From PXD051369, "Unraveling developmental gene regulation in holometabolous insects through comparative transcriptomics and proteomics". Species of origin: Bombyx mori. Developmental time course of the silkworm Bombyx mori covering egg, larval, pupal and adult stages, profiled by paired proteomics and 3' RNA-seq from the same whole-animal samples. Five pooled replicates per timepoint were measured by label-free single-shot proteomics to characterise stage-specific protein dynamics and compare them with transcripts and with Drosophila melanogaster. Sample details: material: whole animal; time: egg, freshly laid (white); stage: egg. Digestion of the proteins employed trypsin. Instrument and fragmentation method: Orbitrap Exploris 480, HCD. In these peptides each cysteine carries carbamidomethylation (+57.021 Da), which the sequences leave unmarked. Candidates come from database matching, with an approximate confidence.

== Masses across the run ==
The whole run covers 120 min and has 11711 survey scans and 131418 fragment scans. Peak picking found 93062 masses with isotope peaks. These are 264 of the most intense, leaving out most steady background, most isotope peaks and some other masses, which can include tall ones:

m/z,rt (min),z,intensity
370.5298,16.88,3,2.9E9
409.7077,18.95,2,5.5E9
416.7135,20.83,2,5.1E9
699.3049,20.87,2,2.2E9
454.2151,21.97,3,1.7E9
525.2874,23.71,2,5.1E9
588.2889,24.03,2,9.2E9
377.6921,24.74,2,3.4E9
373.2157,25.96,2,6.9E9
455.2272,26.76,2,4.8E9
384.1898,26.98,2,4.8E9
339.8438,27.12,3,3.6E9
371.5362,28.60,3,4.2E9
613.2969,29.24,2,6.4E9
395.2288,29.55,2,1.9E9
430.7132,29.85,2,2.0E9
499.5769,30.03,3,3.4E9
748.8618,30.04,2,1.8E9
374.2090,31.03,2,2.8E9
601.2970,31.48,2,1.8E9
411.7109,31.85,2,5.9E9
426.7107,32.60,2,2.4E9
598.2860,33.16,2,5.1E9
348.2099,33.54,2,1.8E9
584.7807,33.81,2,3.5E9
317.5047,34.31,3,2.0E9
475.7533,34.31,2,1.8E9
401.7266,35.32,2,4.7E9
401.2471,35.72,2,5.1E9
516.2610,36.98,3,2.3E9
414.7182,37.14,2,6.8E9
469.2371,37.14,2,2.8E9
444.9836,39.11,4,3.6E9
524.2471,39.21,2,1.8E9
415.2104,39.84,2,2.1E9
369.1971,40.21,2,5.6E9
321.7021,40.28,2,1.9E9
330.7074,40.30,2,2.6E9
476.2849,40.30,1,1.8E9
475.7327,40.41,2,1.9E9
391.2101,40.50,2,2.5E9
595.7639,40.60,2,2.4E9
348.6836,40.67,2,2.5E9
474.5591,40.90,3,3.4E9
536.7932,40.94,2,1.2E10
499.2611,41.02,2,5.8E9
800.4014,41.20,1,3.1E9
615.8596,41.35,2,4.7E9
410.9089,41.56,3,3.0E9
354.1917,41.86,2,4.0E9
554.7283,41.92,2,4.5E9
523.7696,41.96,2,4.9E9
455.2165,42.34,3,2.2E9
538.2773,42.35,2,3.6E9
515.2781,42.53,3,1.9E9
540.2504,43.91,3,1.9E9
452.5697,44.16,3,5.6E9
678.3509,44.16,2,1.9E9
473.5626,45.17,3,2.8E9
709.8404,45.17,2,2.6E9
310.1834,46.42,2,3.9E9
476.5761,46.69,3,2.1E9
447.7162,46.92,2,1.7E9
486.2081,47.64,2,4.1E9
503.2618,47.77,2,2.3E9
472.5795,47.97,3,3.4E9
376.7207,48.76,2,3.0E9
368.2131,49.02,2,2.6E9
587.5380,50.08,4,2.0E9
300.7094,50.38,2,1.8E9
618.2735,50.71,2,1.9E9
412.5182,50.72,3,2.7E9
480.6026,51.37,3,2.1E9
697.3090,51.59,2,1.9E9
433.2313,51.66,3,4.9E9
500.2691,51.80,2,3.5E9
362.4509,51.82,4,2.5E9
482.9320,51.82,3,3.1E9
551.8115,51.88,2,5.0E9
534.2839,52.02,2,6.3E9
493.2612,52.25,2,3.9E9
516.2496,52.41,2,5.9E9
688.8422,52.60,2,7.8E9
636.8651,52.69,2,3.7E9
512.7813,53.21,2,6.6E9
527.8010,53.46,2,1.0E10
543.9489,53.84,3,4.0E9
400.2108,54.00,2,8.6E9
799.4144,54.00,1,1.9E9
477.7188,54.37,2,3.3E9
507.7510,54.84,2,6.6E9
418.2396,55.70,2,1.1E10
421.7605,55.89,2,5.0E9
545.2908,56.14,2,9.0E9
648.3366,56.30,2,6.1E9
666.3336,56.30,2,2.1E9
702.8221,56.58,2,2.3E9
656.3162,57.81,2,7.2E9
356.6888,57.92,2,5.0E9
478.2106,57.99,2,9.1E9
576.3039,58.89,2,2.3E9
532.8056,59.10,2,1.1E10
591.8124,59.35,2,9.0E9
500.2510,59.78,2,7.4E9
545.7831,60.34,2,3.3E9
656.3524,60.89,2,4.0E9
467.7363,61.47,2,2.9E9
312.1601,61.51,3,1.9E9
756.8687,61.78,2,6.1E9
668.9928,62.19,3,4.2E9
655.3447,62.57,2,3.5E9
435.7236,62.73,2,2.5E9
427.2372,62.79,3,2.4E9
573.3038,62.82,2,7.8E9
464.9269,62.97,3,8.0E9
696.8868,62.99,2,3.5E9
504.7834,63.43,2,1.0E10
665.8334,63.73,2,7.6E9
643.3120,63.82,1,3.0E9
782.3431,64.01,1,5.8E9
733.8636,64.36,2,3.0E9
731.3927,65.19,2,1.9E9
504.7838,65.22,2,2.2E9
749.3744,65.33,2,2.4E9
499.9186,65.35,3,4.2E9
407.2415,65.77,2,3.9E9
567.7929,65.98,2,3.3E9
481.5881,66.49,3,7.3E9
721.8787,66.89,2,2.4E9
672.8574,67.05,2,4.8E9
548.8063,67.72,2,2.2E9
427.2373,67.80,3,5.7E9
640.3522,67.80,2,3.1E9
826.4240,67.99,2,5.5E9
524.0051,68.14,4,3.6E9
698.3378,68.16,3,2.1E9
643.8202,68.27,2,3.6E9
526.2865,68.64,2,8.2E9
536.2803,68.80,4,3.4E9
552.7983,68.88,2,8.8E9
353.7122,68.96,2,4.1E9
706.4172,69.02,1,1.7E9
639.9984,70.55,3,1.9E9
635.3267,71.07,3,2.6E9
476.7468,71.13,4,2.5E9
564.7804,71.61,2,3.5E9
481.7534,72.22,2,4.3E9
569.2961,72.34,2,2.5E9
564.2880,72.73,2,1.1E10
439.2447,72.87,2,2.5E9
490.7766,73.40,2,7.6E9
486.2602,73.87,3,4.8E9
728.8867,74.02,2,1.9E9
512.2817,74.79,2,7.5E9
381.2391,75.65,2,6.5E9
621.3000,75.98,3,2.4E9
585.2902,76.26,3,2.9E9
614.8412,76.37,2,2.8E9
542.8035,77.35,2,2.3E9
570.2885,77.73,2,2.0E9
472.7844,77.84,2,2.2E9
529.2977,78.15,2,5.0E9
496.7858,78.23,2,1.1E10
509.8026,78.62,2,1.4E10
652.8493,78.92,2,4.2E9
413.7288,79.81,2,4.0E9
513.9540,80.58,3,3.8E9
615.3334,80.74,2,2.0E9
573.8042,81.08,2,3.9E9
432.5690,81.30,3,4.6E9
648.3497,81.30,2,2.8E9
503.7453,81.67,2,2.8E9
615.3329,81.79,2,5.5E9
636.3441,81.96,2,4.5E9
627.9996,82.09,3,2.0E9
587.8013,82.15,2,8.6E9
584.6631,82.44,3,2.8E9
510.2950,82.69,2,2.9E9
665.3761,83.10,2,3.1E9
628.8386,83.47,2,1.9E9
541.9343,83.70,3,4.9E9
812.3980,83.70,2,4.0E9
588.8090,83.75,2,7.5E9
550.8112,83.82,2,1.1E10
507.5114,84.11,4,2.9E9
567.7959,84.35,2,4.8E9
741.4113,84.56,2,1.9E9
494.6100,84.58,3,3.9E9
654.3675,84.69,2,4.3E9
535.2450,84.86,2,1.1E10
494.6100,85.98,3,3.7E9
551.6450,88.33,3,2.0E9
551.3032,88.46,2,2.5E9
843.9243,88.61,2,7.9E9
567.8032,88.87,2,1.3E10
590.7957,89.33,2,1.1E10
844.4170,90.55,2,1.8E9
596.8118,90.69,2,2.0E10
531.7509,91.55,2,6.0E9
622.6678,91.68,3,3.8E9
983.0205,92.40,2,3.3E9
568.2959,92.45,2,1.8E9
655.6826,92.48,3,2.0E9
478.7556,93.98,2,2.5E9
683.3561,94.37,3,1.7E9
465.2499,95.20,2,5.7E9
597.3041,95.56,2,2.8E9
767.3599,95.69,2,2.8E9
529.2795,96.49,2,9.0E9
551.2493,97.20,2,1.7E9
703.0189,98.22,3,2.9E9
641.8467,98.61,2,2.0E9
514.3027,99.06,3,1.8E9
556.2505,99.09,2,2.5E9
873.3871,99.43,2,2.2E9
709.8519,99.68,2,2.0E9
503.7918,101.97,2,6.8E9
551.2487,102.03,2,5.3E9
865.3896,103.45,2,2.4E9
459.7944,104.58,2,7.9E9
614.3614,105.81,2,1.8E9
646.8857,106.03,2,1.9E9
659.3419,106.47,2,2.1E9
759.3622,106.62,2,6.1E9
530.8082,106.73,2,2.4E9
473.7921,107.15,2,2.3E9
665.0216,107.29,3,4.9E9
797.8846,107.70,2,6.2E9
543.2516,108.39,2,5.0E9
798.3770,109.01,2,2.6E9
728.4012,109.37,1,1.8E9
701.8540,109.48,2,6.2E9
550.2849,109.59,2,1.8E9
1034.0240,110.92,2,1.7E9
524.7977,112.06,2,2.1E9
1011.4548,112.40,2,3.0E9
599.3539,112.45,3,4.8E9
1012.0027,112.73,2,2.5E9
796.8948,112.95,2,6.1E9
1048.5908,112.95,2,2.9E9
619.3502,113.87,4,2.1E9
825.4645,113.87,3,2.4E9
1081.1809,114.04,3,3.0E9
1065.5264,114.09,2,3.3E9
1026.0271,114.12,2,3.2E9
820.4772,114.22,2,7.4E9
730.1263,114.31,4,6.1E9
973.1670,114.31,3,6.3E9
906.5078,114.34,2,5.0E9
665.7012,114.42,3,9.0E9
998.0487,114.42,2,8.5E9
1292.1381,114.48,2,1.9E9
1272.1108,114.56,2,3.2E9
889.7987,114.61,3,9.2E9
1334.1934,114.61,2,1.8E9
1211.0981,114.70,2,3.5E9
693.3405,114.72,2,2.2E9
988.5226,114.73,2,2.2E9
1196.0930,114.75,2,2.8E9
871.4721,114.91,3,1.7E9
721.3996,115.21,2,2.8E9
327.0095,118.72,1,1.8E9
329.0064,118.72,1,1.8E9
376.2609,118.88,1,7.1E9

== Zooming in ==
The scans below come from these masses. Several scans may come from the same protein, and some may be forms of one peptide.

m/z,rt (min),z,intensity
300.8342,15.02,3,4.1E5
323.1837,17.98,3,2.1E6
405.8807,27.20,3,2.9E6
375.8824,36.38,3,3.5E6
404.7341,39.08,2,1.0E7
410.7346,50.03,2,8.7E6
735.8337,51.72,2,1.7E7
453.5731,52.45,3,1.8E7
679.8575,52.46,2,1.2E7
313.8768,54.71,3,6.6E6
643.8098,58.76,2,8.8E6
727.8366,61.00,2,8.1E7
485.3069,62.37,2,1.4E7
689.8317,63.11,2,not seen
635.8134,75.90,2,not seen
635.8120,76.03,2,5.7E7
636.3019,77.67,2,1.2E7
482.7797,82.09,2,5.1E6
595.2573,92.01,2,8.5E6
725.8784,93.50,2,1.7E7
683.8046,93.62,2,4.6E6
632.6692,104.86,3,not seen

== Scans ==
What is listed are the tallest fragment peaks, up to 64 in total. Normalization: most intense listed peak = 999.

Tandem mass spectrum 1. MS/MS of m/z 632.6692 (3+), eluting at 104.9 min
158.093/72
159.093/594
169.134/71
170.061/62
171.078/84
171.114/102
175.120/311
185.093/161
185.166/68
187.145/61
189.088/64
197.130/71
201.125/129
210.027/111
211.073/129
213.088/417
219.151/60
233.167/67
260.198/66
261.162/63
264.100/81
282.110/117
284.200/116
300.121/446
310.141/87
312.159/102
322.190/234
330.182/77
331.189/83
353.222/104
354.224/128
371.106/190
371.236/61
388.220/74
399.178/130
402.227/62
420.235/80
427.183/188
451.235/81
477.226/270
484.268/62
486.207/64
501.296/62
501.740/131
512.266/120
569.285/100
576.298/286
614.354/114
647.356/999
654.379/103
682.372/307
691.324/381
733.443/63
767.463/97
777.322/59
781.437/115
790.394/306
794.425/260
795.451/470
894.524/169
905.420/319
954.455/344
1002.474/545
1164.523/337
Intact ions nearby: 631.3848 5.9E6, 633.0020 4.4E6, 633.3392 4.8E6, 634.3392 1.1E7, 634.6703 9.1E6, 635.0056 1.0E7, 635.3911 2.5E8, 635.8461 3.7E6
Proposed peptide: GFGHIGILVPDVDVACAR - secure
Annotation: y9 = 1002.474 | b8 = 795.451 | y6 = 691.324 | y8 = 905.420 | y1 = 175.120 | b7 = 682.372 | y7 = 790.394 | y5 = 576.298 | y4 = 477.226 | internal PDVD = 427.183 | b9 = 894.524 | y9 2+ = 501.740 | b4 = 399.178 | b5 = 512.266 | internal IGI = 284.200 | a7 = 654.379 | internal VPD = 312.159 | b6 = 569.285 | a8 = 767.463 | y1-NH3 = 158.093 | a5 = 484.268

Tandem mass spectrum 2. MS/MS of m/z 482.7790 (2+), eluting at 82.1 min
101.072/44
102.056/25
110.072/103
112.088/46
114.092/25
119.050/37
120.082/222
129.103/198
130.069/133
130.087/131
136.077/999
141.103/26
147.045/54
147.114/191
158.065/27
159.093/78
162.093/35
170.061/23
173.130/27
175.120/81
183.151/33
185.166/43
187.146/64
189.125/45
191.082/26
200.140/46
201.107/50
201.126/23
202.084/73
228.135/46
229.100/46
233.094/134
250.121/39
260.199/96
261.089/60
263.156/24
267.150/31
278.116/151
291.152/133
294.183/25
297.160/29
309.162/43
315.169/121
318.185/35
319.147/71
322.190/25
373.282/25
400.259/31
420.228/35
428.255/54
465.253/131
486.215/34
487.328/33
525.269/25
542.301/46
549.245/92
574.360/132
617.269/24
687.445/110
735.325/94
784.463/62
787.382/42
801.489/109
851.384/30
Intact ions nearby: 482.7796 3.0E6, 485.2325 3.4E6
Proposed peptide: YNISNILK - secure
Annotation: Imm-Y = 136.077 | y1-H2O = 129.103 | y1 = 147.114 | b2 = 278.116 | y5 = 574.360 | y1-NH3 = 130.087 | internal NIS = 315.169 | y6 = 687.445 | y7 = 801.489 | y2 = 260.199 | internal SN = 202.084 | y7-NH3 = 784.463 | b2-NH3 = 261.089 | internal ISNI = 428.255 | internal NI = 228.135 | internal NI-CO = 200.140 | a2 = 250.121 | y4 = 487.328 | internal NIS-H2O = 297.160 | internal IS-CO = 173.130 | y3 = 373.282 | internal IS = 201.126

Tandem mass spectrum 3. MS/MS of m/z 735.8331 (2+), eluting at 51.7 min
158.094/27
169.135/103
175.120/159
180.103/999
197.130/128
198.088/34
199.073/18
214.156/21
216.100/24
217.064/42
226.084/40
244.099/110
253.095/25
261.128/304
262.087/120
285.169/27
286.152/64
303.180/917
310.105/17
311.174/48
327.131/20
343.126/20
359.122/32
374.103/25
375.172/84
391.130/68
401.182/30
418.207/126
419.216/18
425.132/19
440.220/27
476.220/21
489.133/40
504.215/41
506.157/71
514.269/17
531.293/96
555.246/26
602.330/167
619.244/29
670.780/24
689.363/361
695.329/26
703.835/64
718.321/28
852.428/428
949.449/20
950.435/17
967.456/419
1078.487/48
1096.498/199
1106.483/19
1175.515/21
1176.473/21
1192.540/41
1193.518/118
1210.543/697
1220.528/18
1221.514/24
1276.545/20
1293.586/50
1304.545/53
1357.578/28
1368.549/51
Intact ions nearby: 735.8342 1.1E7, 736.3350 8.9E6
Proposed peptide: IM[Oxidation]NEDYSALDQR - secure
Annotation: y2 = 303.180 | y10 = 1210.543 | y7 = 852.428 | y8 = 967.456 | y6 = 689.363 | b2 = 261.128 | y9 = 1096.498 | y5 = 602.330 | y1 = 175.120 | b2-CH4SO = 197.130 | y3 = 418.207 | internal M[Oxidation]N = 262.087 | y10-NH3 = 1193.518 | y4 = 531.293 | b3 = 375.172 | internal M[Oxidation]NED = 506.157 | internal M[Oxidation]NE = 391.130 | y2-NH3 = 286.152 | precursor-CH4SO 2+ = 703.835 | y11-CH4SO = 1293.586 | y9-H2O = 1078.487 | b3-CH4SO = 311.174 | b4 = 504.215 | y10-H2O = 1192.540 | internal NED = 359.122 | y3-NH3 = 401.182 | b5 = 619.244 | y11 = 1357.578 | y2-H2O = 285.169 | b4-CH4SO = 440.220 | y1-NH3 = 158.094 | b5-CH4SO = 555.246 | y11-NH3 2+ = 670.780 | a4 = 476.220 | y8-H2O = 949.449 | y4-NH3 = 514.269 | y8-NH3 = 950.435

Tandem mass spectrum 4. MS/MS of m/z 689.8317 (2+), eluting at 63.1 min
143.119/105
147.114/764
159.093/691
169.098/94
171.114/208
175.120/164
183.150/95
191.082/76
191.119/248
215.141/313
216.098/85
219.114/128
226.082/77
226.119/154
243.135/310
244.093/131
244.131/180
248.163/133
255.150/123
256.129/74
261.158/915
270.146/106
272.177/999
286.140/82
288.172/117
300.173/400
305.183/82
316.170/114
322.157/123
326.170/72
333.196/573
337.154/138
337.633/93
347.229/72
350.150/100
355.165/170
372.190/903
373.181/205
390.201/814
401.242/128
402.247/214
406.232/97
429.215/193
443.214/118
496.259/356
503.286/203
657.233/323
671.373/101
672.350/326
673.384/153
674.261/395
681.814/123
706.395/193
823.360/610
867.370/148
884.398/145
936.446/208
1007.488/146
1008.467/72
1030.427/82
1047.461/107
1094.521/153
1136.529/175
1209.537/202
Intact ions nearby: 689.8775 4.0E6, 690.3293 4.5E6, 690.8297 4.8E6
Proposed peptide: LEEAIGMQMNSR - probable
Annotation: y7 = 823.360 | a2 = 215.141 | b2 = 243.135 | y8 = 936.446 | y10 = 1136.529 | y1 = 175.120 | y9 = 1007.488 | b4 = 443.214

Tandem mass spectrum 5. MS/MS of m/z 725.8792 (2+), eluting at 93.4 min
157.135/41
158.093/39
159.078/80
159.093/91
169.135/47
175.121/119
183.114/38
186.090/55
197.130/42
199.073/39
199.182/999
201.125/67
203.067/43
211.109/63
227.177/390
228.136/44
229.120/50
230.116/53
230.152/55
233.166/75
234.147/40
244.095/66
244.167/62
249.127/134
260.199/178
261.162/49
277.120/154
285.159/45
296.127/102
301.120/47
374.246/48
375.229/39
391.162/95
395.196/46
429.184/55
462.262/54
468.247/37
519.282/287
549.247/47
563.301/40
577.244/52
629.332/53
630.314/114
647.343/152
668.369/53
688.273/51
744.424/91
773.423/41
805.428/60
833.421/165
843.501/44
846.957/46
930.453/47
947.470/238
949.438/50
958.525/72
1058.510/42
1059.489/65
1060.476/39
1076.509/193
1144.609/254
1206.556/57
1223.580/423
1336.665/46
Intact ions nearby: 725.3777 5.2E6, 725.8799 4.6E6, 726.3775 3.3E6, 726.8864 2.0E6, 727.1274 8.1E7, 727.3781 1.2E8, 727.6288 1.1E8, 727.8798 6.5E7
Proposed peptide: IIFENWQGSDLK picked at isotope +1 - secure
Annotation: a2 = 199.182 | y10 = 1223.580 | b2 = 227.177 | y5 = 519.282 | y8 = 947.470 | y9 = 1076.509 | y2 = 260.199 | y7 = 833.421 | internal FE = 277.120 | y6 = 647.343 | internal FE-CO = 249.127 | y6-NH3 = 630.314 | internal FEN = 391.162 | Imm-W = 159.093 | internal IF-CO = 233.166 | internal DL-CO = 201.125 | internal EN = 244.095 | y9-NH3 = 1059.489 | y10-NH3 = 1206.556 | internal QG = 186.090 | y4 = 462.262 | y6-H2O = 629.332 | internal FENW = 577.244 | internal DL = 229.120 | internal IF = 261.162 | b3 = 374.246 | y11 = 1336.665 | internal SD = 203.067 | b9-NH3 = 1058.510 | internal QG-CO = 158.093 | y3 = 375.229

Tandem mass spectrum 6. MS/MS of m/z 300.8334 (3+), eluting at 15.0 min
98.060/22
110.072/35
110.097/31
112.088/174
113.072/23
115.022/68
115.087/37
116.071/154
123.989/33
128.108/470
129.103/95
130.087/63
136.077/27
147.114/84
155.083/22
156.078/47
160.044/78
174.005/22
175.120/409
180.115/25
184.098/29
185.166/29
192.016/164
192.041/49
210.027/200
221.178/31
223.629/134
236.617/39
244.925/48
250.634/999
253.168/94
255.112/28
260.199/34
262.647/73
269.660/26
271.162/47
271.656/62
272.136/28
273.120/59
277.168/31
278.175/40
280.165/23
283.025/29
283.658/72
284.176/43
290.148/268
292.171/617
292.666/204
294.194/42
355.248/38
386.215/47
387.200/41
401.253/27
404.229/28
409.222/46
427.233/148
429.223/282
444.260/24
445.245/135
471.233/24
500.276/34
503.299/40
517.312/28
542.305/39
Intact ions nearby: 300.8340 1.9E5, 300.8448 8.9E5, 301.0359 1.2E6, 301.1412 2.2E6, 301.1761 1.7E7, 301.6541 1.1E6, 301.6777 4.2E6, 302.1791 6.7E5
Proposed peptide: no confident match

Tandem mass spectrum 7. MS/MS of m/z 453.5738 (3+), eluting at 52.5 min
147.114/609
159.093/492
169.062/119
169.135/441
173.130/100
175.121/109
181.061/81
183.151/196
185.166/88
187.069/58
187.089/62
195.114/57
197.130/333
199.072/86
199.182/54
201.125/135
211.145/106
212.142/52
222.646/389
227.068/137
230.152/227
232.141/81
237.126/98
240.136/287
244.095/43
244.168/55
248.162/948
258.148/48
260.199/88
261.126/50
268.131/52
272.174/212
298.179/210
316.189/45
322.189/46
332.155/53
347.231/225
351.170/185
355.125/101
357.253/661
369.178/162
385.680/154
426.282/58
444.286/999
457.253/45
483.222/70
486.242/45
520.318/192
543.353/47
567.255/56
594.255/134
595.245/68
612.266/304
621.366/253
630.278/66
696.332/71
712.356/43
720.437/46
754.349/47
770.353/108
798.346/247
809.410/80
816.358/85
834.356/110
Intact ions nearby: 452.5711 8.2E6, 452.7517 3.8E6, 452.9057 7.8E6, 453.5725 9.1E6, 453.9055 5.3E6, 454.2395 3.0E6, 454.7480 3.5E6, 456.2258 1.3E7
Proposed peptide: EDQKEWVPVTK - secure
Annotation: y4 = 444.286 | y2 = 248.162 | y1 = 147.114 | Imm-W = 159.093 | internal VP-CO = 169.135 | y4 2+ = 222.646 | internal VP = 197.130 | b5-H2O = 612.266 | internal KE-H2O = 240.136 | b6-H2O = 798.346 | y2-H2O = 230.152 | y3 = 347.231 | internal PVT = 298.179 | b2-H2O = 227.068 | internal VT = 201.125 | b3-H2O = 355.125 | internal VT-CO = 173.130 | b6 = 816.358 | b4-H2O = 483.222 | b5 = 630.278 | internal KE = 258.148 | y5 = 543.353 | internal DQ = 244.095

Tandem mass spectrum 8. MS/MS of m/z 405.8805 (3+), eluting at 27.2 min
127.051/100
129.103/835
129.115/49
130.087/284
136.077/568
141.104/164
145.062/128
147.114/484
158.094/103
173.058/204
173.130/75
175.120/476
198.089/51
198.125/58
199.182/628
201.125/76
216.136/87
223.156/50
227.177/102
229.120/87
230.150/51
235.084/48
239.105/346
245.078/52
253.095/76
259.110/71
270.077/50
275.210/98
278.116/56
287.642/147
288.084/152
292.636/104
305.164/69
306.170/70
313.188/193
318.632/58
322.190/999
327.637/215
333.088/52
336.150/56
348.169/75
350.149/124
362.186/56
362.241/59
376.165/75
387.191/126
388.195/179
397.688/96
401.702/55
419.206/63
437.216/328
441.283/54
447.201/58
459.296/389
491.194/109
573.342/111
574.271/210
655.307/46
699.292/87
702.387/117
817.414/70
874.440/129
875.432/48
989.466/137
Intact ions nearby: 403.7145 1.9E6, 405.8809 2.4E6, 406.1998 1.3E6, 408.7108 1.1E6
Proposed peptide: LIDGDENPSKK - secure
Annotation: y1-H2O = 129.103 | a2 = 199.182 | y1 = 147.114 | y4 = 459.296 | y1-NH3 = 130.087 | internal PSK = 313.188 | internal DGD = 288.084 | y9 = 989.466 | y8 = 874.440 | y6 = 702.387 | y5 = 573.342 | b2 = 227.177 | y2 = 275.210 | y7 = 817.414 | y3 = 362.241 | y4-H2O = 441.283 | y4 2+ = 230.150

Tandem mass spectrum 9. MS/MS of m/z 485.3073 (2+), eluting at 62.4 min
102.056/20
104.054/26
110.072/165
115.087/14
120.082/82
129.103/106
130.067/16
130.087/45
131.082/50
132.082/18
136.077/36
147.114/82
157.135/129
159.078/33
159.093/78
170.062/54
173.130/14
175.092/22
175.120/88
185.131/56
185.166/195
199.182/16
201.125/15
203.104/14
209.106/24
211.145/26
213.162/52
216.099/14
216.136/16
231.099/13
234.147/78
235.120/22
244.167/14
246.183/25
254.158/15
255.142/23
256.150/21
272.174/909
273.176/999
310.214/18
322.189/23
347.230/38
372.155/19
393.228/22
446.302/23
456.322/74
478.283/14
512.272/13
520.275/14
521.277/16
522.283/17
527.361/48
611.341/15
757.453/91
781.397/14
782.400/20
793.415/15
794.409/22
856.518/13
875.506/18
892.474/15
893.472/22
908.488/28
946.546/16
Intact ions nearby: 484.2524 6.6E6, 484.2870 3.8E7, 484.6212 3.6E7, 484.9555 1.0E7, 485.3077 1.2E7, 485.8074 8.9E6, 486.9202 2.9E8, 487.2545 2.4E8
Proposed peptide: LVTEAPLVK - probable
Annotation: a2 = 185.166 | y1-H2O = 129.103 | y7 = 757.453 | y1 = 147.114 | y4 = 456.322 | b2 = 213.162 | y5 = 527.361 | y1-NH3 = 130.087 | y2 = 246.183 | Imm-E = 102.056 | b6 = 611.341 | y8 = 856.518

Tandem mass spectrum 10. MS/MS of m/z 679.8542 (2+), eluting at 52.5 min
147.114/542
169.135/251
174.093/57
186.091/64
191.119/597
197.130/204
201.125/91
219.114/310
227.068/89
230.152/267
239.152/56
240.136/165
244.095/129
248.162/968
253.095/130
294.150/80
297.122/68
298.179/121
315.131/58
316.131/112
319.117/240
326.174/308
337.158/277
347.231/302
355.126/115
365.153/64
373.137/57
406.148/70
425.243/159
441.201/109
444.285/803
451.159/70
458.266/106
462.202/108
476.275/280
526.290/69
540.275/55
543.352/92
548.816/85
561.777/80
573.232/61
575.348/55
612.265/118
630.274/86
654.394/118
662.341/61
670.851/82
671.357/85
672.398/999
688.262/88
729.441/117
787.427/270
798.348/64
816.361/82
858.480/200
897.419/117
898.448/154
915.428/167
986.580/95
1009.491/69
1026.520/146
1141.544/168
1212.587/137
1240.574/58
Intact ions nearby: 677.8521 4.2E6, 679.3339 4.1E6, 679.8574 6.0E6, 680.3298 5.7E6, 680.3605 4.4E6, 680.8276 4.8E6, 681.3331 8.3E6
Same neutral mass as scan 7, in a different charge state and at about the same time. Recurring here: scan 7's b5, b6, y1, y2, y3, y4 and y5.
Proposed peptide: EDQKEWVPVTK - secure
Annotation: y2 = 248.162 | y4 = 444.285 | y1 = 147.114 | y3 = 347.231 | y2-H2O = 230.152 | internal VP-CO = 169.135 | internal VP = 197.130 | y7 = 858.480 | b7 = 915.428 | b10 = 1212.587 | internal DQ = 244.095 | internal PVT = 298.179 | b5-H2O = 612.265 | y6 = 729.441 | b7-H2O = 897.419 | b3-H2O = 355.126 | internal EW = 316.131 | y8 = 986.580 | y5 = 543.352 | internal VT = 201.125 | b2-H2O = 227.068 | b5 = 630.274 | y9-H2O 2+ = 548.816 | precursor-H2O 2+ isotope = 671.357 | b6 = 816.361 | precursor-H2O 2+ = 670.851 | b6-H2O = 798.348 | b3 = 373.137

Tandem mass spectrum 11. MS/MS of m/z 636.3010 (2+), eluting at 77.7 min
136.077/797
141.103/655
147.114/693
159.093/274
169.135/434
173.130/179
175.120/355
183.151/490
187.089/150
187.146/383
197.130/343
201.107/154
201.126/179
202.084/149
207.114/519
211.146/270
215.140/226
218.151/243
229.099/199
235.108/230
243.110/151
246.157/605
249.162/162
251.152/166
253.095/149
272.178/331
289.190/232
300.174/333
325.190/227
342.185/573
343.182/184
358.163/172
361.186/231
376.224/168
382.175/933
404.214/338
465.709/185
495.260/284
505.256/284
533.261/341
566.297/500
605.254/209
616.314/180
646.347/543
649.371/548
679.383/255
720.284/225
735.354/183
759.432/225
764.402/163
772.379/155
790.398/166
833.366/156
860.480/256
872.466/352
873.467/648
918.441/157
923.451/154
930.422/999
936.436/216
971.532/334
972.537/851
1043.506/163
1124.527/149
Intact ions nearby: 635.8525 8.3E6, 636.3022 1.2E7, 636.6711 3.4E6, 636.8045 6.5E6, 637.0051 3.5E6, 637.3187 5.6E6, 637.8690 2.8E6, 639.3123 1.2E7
Proposed peptide: MPLPLDEN[Deamidated]DAR - secure
Annotation: y8 = 930.422 | y2 = 246.157 | b3 = 342.185 | y1 = 175.120 | y3 = 361.186 | y6 = 720.284 | y5 = 605.254 | b2 = 229.099 | y8 2+ = 465.709 | y9 = 1043.506 | y7 = 833.366 | a2 = 201.107

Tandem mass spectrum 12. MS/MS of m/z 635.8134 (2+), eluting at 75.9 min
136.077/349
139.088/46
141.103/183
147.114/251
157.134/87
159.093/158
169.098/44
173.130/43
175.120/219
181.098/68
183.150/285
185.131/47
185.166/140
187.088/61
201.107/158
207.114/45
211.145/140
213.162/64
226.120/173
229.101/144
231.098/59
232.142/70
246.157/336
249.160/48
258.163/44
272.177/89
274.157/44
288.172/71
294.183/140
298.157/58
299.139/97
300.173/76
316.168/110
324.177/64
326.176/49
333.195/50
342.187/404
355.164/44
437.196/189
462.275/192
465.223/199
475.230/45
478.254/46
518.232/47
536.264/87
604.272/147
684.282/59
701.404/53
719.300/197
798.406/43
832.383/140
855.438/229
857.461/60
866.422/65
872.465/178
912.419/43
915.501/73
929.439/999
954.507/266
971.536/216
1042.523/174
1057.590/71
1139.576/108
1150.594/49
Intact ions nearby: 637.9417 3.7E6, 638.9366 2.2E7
Compared with scan 11, the neutral mass is about 0.98 Da lighter. Shared peaks include that scan's b2, b3, y1 and y2. Shifted by that mass, divided by the ion's charge: that scan's y5 to 604.272, y6 to 719.300, y7 to 832.383, y8 to 929.439, y8 2+ to 465.223.
Proposed peptide: MPLPLDENDAR - secure
Annotation: y8 = 929.439 | b3 = 342.187 | y2 = 246.157 | y1 = 175.120 | y8 2+ = 465.223 | y6 = 719.300 | y9 = 1042.523 | a2 = 201.107 | y5 = 604.272 | b2 = 229.101 | y7 = 832.383 | y10 = 1139.576 | b3-H2O = 324.177 | internal PLD = 326.176 | y4 = 475.230 | y8-NH3 = 912.419

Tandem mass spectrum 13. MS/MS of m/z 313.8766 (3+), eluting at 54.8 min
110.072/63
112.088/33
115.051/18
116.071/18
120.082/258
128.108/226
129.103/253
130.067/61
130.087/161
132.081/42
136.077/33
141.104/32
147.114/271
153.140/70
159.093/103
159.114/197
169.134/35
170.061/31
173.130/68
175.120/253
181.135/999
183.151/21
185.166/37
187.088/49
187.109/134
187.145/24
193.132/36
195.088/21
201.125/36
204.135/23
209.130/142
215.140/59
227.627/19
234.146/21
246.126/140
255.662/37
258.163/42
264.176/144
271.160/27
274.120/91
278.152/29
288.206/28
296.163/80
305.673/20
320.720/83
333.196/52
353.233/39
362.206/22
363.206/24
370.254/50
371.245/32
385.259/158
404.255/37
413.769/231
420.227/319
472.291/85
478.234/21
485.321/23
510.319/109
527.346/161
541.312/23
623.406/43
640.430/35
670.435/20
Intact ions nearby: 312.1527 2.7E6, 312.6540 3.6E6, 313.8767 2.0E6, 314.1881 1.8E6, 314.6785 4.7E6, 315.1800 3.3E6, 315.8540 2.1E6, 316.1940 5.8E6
Proposed peptide: LSVLPVRR - secure
Annotation: y1 = 175.120 | y7 2+ = 413.769 | y4 = 527.346 | y4 2+ = 264.176 | y4-NH3 = 510.319 | y5 2+ = 320.720 | a2 = 173.130 | y6 2+ = 370.254 | y5-NH3 = 623.406 | internal PVR = 353.233 | y4-NH3 2+ = 255.662 | b2 = 201.125 | y5 = 640.430 | Imm-R-NH3 = 112.088

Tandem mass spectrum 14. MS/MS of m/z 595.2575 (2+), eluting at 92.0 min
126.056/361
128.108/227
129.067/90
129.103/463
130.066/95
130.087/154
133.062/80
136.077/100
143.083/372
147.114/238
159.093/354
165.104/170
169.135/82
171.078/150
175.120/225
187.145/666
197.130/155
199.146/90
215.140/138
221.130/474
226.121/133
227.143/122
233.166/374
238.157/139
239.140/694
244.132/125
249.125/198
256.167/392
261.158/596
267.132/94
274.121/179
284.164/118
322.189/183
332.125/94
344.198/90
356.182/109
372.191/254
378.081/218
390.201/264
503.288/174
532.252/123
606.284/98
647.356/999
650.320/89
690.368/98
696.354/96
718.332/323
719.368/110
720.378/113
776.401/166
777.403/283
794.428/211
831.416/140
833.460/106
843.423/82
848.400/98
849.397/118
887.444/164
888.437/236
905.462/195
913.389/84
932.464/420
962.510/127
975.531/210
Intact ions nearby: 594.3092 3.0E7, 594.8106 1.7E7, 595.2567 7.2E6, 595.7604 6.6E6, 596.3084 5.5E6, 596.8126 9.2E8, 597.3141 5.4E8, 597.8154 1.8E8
Proposed peptide: none found

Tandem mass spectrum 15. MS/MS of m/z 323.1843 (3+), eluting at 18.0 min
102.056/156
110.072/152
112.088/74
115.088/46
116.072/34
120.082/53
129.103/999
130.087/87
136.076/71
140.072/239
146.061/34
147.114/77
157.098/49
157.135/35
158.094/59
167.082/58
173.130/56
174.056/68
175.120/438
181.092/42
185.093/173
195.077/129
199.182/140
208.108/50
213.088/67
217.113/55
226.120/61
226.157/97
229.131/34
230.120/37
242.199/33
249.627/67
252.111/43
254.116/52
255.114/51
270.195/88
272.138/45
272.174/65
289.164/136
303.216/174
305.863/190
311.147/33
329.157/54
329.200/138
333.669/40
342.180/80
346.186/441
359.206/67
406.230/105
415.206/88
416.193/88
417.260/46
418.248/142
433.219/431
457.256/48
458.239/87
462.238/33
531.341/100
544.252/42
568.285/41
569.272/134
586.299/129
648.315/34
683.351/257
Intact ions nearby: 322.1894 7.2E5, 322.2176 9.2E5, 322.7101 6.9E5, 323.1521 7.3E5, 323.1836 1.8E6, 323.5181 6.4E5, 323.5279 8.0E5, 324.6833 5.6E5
Proposed peptide: GVKPQEGPR - secure
Annotation: a2 = 129.103 | y1 = 175.120 | y6 = 683.351 | Imm-E = 102.056 | y3 = 329.200 | y5-NH3 = 569.272 | y5 = 586.299 | y7 2+ = 406.230 | y4 = 458.239 | y6 2+ = 342.180 | Imm-R-NH3 = 112.088 | y2 = 272.174 | y1-NH3 = 158.094 | b2 = 157.098 | y5-H2O = 568.285 | y6-NH3 2+ = 333.669

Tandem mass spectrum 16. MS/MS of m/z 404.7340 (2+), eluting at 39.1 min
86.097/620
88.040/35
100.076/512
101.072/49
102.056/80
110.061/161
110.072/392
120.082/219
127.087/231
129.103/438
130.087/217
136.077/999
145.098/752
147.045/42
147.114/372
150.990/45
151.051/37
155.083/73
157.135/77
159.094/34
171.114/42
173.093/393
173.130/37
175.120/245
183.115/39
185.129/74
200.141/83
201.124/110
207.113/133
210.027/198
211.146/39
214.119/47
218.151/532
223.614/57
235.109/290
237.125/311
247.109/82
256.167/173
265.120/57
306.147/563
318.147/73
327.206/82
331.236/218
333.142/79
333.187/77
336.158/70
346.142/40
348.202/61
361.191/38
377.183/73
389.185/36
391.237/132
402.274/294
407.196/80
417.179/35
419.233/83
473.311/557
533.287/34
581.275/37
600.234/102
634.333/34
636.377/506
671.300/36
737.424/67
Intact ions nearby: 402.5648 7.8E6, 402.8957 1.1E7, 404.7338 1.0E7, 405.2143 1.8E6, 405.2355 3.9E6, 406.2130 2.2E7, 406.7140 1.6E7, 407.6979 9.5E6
Proposed peptide: ATYAAIAK - secure
Annotation: Imm-Y = 136.077 | a2 = 145.098 | Imm-L/I = 86.097 | internal YAA = 306.147 | y5 = 473.311 | y2 = 218.151 | y6 = 636.377 | y1-H2O = 129.103 | b2 = 173.093 | y1 = 147.114 | internal TY-CO = 237.125 | y4 = 402.274 | internal YA = 235.109 | y3 = 331.236 | y1-NH3 = 130.087 | internal AAI = 256.167 | internal YA-CO = 207.113 | y2-NH3 = 201.124 | internal YAAI = 419.233 | y2-H2O = 200.141 | internal TY-H2O = 247.109 | internal AAIA = 327.206 | b4 = 407.196 | internal AI-CO = 157.135 | internal AI = 185.129 | b3-H2O = 318.147 | b2-H2O = 155.083 | b3 = 336.158 | y7 = 737.424 | internal TY = 265.120 | b4-H2O = 389.185

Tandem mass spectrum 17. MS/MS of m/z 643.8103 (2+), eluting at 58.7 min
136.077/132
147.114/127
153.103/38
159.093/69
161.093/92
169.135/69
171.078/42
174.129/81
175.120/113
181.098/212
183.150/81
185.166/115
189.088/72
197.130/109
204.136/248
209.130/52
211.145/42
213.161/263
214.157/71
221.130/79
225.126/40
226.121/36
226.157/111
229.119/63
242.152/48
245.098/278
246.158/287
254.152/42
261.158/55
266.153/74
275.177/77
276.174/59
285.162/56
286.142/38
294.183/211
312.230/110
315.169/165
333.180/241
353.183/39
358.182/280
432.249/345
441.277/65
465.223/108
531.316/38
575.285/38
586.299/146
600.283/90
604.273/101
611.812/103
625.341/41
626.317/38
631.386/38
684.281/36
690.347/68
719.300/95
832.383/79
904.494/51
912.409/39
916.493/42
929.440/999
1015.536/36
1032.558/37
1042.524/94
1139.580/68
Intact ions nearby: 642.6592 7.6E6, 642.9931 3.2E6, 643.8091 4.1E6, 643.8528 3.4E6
Compared with scan 12, the neutral mass is about 15.99 Da heavier. Shared peaks include that scan's y2, y5, y6, y7, y8, y8 2+, y9 and y10. Shifted by that mass: that scan's b2 to 245.098, b3 to 358.182.
Proposed peptide: M[Oxidation]PLPLDENDAR - secure
Annotation: y8 = 929.440 | y2 = 246.158 | b3 = 358.182 | b2 = 245.098 | b2-CH4SO = 181.098 | b3-CH4SO = 294.183 | y1 = 175.120 | y8 2+ = 465.223 | precursor-CH4SO 2+ = 611.812 | y5 = 604.273 | y6 = 719.300 | y9 = 1042.524 | y7 = 832.383 | y10 = 1139.580 | y8-NH3 = 912.409

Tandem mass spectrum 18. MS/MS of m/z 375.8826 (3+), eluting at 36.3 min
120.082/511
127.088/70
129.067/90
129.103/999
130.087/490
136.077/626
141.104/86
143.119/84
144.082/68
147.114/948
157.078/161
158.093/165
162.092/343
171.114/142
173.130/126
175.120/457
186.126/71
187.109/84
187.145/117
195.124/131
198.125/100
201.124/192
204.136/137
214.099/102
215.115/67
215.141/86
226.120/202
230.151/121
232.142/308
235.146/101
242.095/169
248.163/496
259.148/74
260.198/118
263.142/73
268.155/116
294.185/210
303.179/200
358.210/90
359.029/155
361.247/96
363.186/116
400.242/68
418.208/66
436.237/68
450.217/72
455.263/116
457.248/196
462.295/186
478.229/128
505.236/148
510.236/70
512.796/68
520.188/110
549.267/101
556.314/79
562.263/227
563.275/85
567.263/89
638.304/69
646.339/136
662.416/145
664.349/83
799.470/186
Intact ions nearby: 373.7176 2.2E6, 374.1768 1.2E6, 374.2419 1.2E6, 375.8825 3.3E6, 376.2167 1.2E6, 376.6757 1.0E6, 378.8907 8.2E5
Proposed peptide: TPQHSLTITK - secure
Annotation: y1-H2O = 129.103 | y1 = 147.114 | y2 = 248.163 | y1-NH3 = 130.087 | y4 = 462.295 | y7 = 799.470 | y6 = 662.416 | a2 = 171.114 | b6-H2O = 646.339 | y2-H2O = 230.151 | y8-H2O 2+ = 455.263 | y3 = 361.247 | b6 = 664.349 | y9 2+ = 512.796 | y7 2+ = 400.242

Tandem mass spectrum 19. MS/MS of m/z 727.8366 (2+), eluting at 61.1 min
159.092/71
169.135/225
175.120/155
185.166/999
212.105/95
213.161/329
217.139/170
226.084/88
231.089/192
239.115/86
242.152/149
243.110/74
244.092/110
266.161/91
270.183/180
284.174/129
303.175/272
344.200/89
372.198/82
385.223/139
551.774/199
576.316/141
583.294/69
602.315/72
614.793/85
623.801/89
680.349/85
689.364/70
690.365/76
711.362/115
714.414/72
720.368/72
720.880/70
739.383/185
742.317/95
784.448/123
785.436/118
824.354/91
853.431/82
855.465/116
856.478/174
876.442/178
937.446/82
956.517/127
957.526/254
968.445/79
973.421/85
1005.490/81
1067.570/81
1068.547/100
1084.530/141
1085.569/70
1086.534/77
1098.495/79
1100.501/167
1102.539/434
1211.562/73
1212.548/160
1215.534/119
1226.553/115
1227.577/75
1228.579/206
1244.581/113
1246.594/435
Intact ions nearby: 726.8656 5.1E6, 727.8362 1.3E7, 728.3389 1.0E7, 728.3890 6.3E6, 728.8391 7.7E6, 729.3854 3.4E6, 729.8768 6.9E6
Compared with scan 3, the neutral mass is about 15.99 Da lighter. The peaks in common include scan 3's y1, y2, y5 and y6.
Proposed peptide: IMNEDYSALDQR - probable
Annotation: y2 = 303.175 | a2 = 217.139 | y1 = 175.120 | y5 = 602.315 | y6 = 689.364

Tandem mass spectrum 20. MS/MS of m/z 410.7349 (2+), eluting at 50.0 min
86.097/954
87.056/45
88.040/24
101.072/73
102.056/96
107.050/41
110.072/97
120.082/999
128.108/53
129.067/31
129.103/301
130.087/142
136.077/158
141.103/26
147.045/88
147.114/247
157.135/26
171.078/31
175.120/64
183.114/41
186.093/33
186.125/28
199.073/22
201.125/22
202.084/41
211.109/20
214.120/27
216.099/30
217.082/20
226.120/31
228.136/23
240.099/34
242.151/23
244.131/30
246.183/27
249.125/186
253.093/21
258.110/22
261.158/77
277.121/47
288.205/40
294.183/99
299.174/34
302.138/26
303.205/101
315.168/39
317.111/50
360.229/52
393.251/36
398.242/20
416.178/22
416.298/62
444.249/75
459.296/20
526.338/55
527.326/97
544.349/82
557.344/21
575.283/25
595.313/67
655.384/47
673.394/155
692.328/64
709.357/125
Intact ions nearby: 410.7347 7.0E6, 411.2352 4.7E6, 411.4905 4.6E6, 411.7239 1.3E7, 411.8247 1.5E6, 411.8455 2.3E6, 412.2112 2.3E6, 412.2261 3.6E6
Proposed peptide: FEQLGVK - favoured
Annotation: Imm-F = 120.082 | Imm-L/I = 86.097 | y1-H2O = 129.103 | y1 = 147.114 | a2 = 249.125 | y6 = 673.394 | y1-NH3 = 130.087 | y3 = 303.205 | y5-NH3 = 527.326 | Imm-E = 102.056 | y5 = 544.349 | Imm-Q = 101.072 | y6-H2O = 655.384 | b2 = 277.121 | internal EQ-H2O = 240.099 | internal QLG = 299.174 | y2 = 246.183 | b5 = 575.283 | internal QL = 242.151 | internal EQ = 258.110 | internal QLGV = 398.242

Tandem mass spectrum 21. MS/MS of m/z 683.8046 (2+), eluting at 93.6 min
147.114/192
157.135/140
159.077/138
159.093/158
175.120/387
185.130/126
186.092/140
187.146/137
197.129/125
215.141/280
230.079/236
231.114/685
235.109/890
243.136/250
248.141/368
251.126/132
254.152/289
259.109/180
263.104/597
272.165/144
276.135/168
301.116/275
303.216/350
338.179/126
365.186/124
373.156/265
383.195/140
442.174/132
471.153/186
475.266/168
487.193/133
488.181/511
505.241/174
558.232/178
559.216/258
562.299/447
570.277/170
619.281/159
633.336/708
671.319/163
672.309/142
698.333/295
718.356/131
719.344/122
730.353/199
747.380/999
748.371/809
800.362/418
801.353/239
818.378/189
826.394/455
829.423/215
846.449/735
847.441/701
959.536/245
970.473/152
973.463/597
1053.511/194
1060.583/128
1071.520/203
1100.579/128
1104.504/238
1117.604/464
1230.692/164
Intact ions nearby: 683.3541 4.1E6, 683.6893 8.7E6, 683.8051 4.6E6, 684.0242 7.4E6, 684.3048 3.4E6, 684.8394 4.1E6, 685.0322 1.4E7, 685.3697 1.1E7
Proposed peptide: DFMFQQTMYR - secure
Annotation: a2 = 235.109 | b2 = 263.104 | y7 = 973.463 | y6 = 826.394 | y1 = 175.120 | y5 = 698.333 | y8 = 1104.504 | internal FQQT = 505.241 | y4 = 570.277
Probably mixed in: QFNDALELGTIVNASGDRK, 3+, precursor 683.36. Ions: y1 = 147.114 | b2 = 276.135 | y2 = 303.216 | y4 = 475.266 | y5 = 562.299 | y6 = 633.336 | y7 = 747.380 | b7 = 818.378 | y8 = 846.449 | y9 = 959.536 | y10 = 1060.583 | y11 = 1117.604 | y12 = 1230.692

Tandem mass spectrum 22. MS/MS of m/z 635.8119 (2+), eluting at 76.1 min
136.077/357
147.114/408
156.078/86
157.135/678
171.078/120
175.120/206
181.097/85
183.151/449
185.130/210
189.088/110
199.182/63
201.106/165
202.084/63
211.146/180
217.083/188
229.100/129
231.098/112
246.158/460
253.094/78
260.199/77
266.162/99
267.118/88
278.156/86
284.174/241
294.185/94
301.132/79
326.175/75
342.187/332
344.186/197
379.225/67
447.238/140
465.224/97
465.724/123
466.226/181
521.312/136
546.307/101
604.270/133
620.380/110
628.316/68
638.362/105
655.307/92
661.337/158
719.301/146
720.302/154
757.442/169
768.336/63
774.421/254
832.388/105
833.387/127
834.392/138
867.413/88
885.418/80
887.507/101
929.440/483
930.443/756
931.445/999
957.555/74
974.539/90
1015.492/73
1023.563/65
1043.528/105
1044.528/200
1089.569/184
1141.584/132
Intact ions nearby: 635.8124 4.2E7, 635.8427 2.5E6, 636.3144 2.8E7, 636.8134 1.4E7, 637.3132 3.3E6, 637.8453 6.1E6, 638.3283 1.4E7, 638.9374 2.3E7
Same precursor as scan 12 and at about the same time. Recurring here: scan 12's b3, y1, y2, y5, y6, y7, y8 and y8 2+.
Proposed peptide: MPLPLDENDAR - secure
Annotation: y8 = 929.440 | y2 = 246.158 | b3 = 342.187 | y1 = 175.120 | a2 = 201.106 | y6 = 719.301 | y5 = 604.270 | b2 = 229.100 | y7 = 832.388 | y8 2+ = 465.224

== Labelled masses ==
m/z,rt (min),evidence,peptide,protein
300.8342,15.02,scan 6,unknown,-
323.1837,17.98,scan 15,GVKPQEGPR,Chitinase domain-containing protein 1 (A0A8R2ARL8)
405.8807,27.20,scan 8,LIDGDENPSKK,Chitinase domain-containing protein 1 (A0A8R2ARL8)
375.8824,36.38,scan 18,TPQHSLTITK,"Enoyl-CoA delta isomerase 2, mitochondrial (A0A8R2ARG0)"
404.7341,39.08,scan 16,ATYAAIAK,RpS2
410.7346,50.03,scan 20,FEQLGVK (uncertain),"Lactoylglutathione lyase (A0A8R2ANI6), if the peptide is right"
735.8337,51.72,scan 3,IM[Oxidation]NEDYSALDQR,Carboxylesterase type B domain-containing protein (A0A8R2ALI7)
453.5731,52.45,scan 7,EDQKEWVPVTK,RpS2
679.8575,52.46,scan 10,EDQKEWVPVTK,RpS2
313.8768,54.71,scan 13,LSVLPVRR,RpS2
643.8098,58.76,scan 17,M[Oxidation]PLPLDENDAR,Carboxylesterase type B domain-containing protein (A0A8R2ALI7)
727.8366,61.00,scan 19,IMNEDYSALDQR,Carboxylesterase type B domain-containing protein (A0A8R2ALI7)
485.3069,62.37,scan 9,LVTEAPLVK,Chitinase domain-containing protein 1 (A0A8R2ARL8)
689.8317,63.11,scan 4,LEEAIGMQMNSR,Carboxylesterase type B domain-containing protein (A0A8R2ALI7)
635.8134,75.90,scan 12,MPLPLDENDAR,Carboxylesterase type B domain-containing protein (A0A8R2ALI7)
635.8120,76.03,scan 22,MPLPLDENDAR,Carboxylesterase type B domain-containing protein (A0A8R2ALI7)
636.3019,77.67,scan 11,MPLPLDEN[Deamidated]DAR,Carboxylesterase type B domain-containing protein (A0A8R2ALI7)
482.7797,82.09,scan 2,YNISNILK,"Enoyl-CoA delta isomerase 2, mitochondrial (A0A8R2ARG0)"
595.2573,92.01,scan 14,unknown,-
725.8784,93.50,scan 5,IIFENWQGSDLK picked at isotope +1,Chitinase domain-containing protein 1 (A0A8R2ARL8)
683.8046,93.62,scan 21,DFMFQQTMYR,Lactoylglutathione lyase (A0A8R2ANI6)
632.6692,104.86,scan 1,GFGHIGILVPDVDVACAR,Lactoylglutathione lyase (A0A8R2ANI6)

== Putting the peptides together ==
- Scans 1 and 21: 2 peptides of Lactoylglutathione lyase (101743580, A0A8R2ANI6). These scans cover residues 23-32 and 117-134 of its 173 residues. Scan 20 may belong here too.
- Scans 2 and 18: 2 peptides of Enoyl-CoA delta isomerase 2, mitochondrial (A0A8R2ARG0). These scans cover residues 77-84 and 199-208 of its 251 residues.
- Scans 3, 4, 11, 12, 17, 19 and 22: 3 peptides of Carboxylesterase type B domain-containing protein (A0A8R2ALI7). These scans cover residues 273-284, 346-357 and 459-469 of its 535 residues.
- Scans 5, 8, 9 and 15: 4 peptides of Chitinase domain-containing protein 1 (101745440, A0A8R2ARL8). These scans cover residues 32-40, 49-57, 150-161 and 284-294 of its 394 residues.
- Scans 7, 10, 13 and 16: 3 peptides of Small ribosomal subunit protein uS5 (RpS2, Q5UAP3). These scans cover residues 45-55, 150-157 and 229-236 of its 261 residues.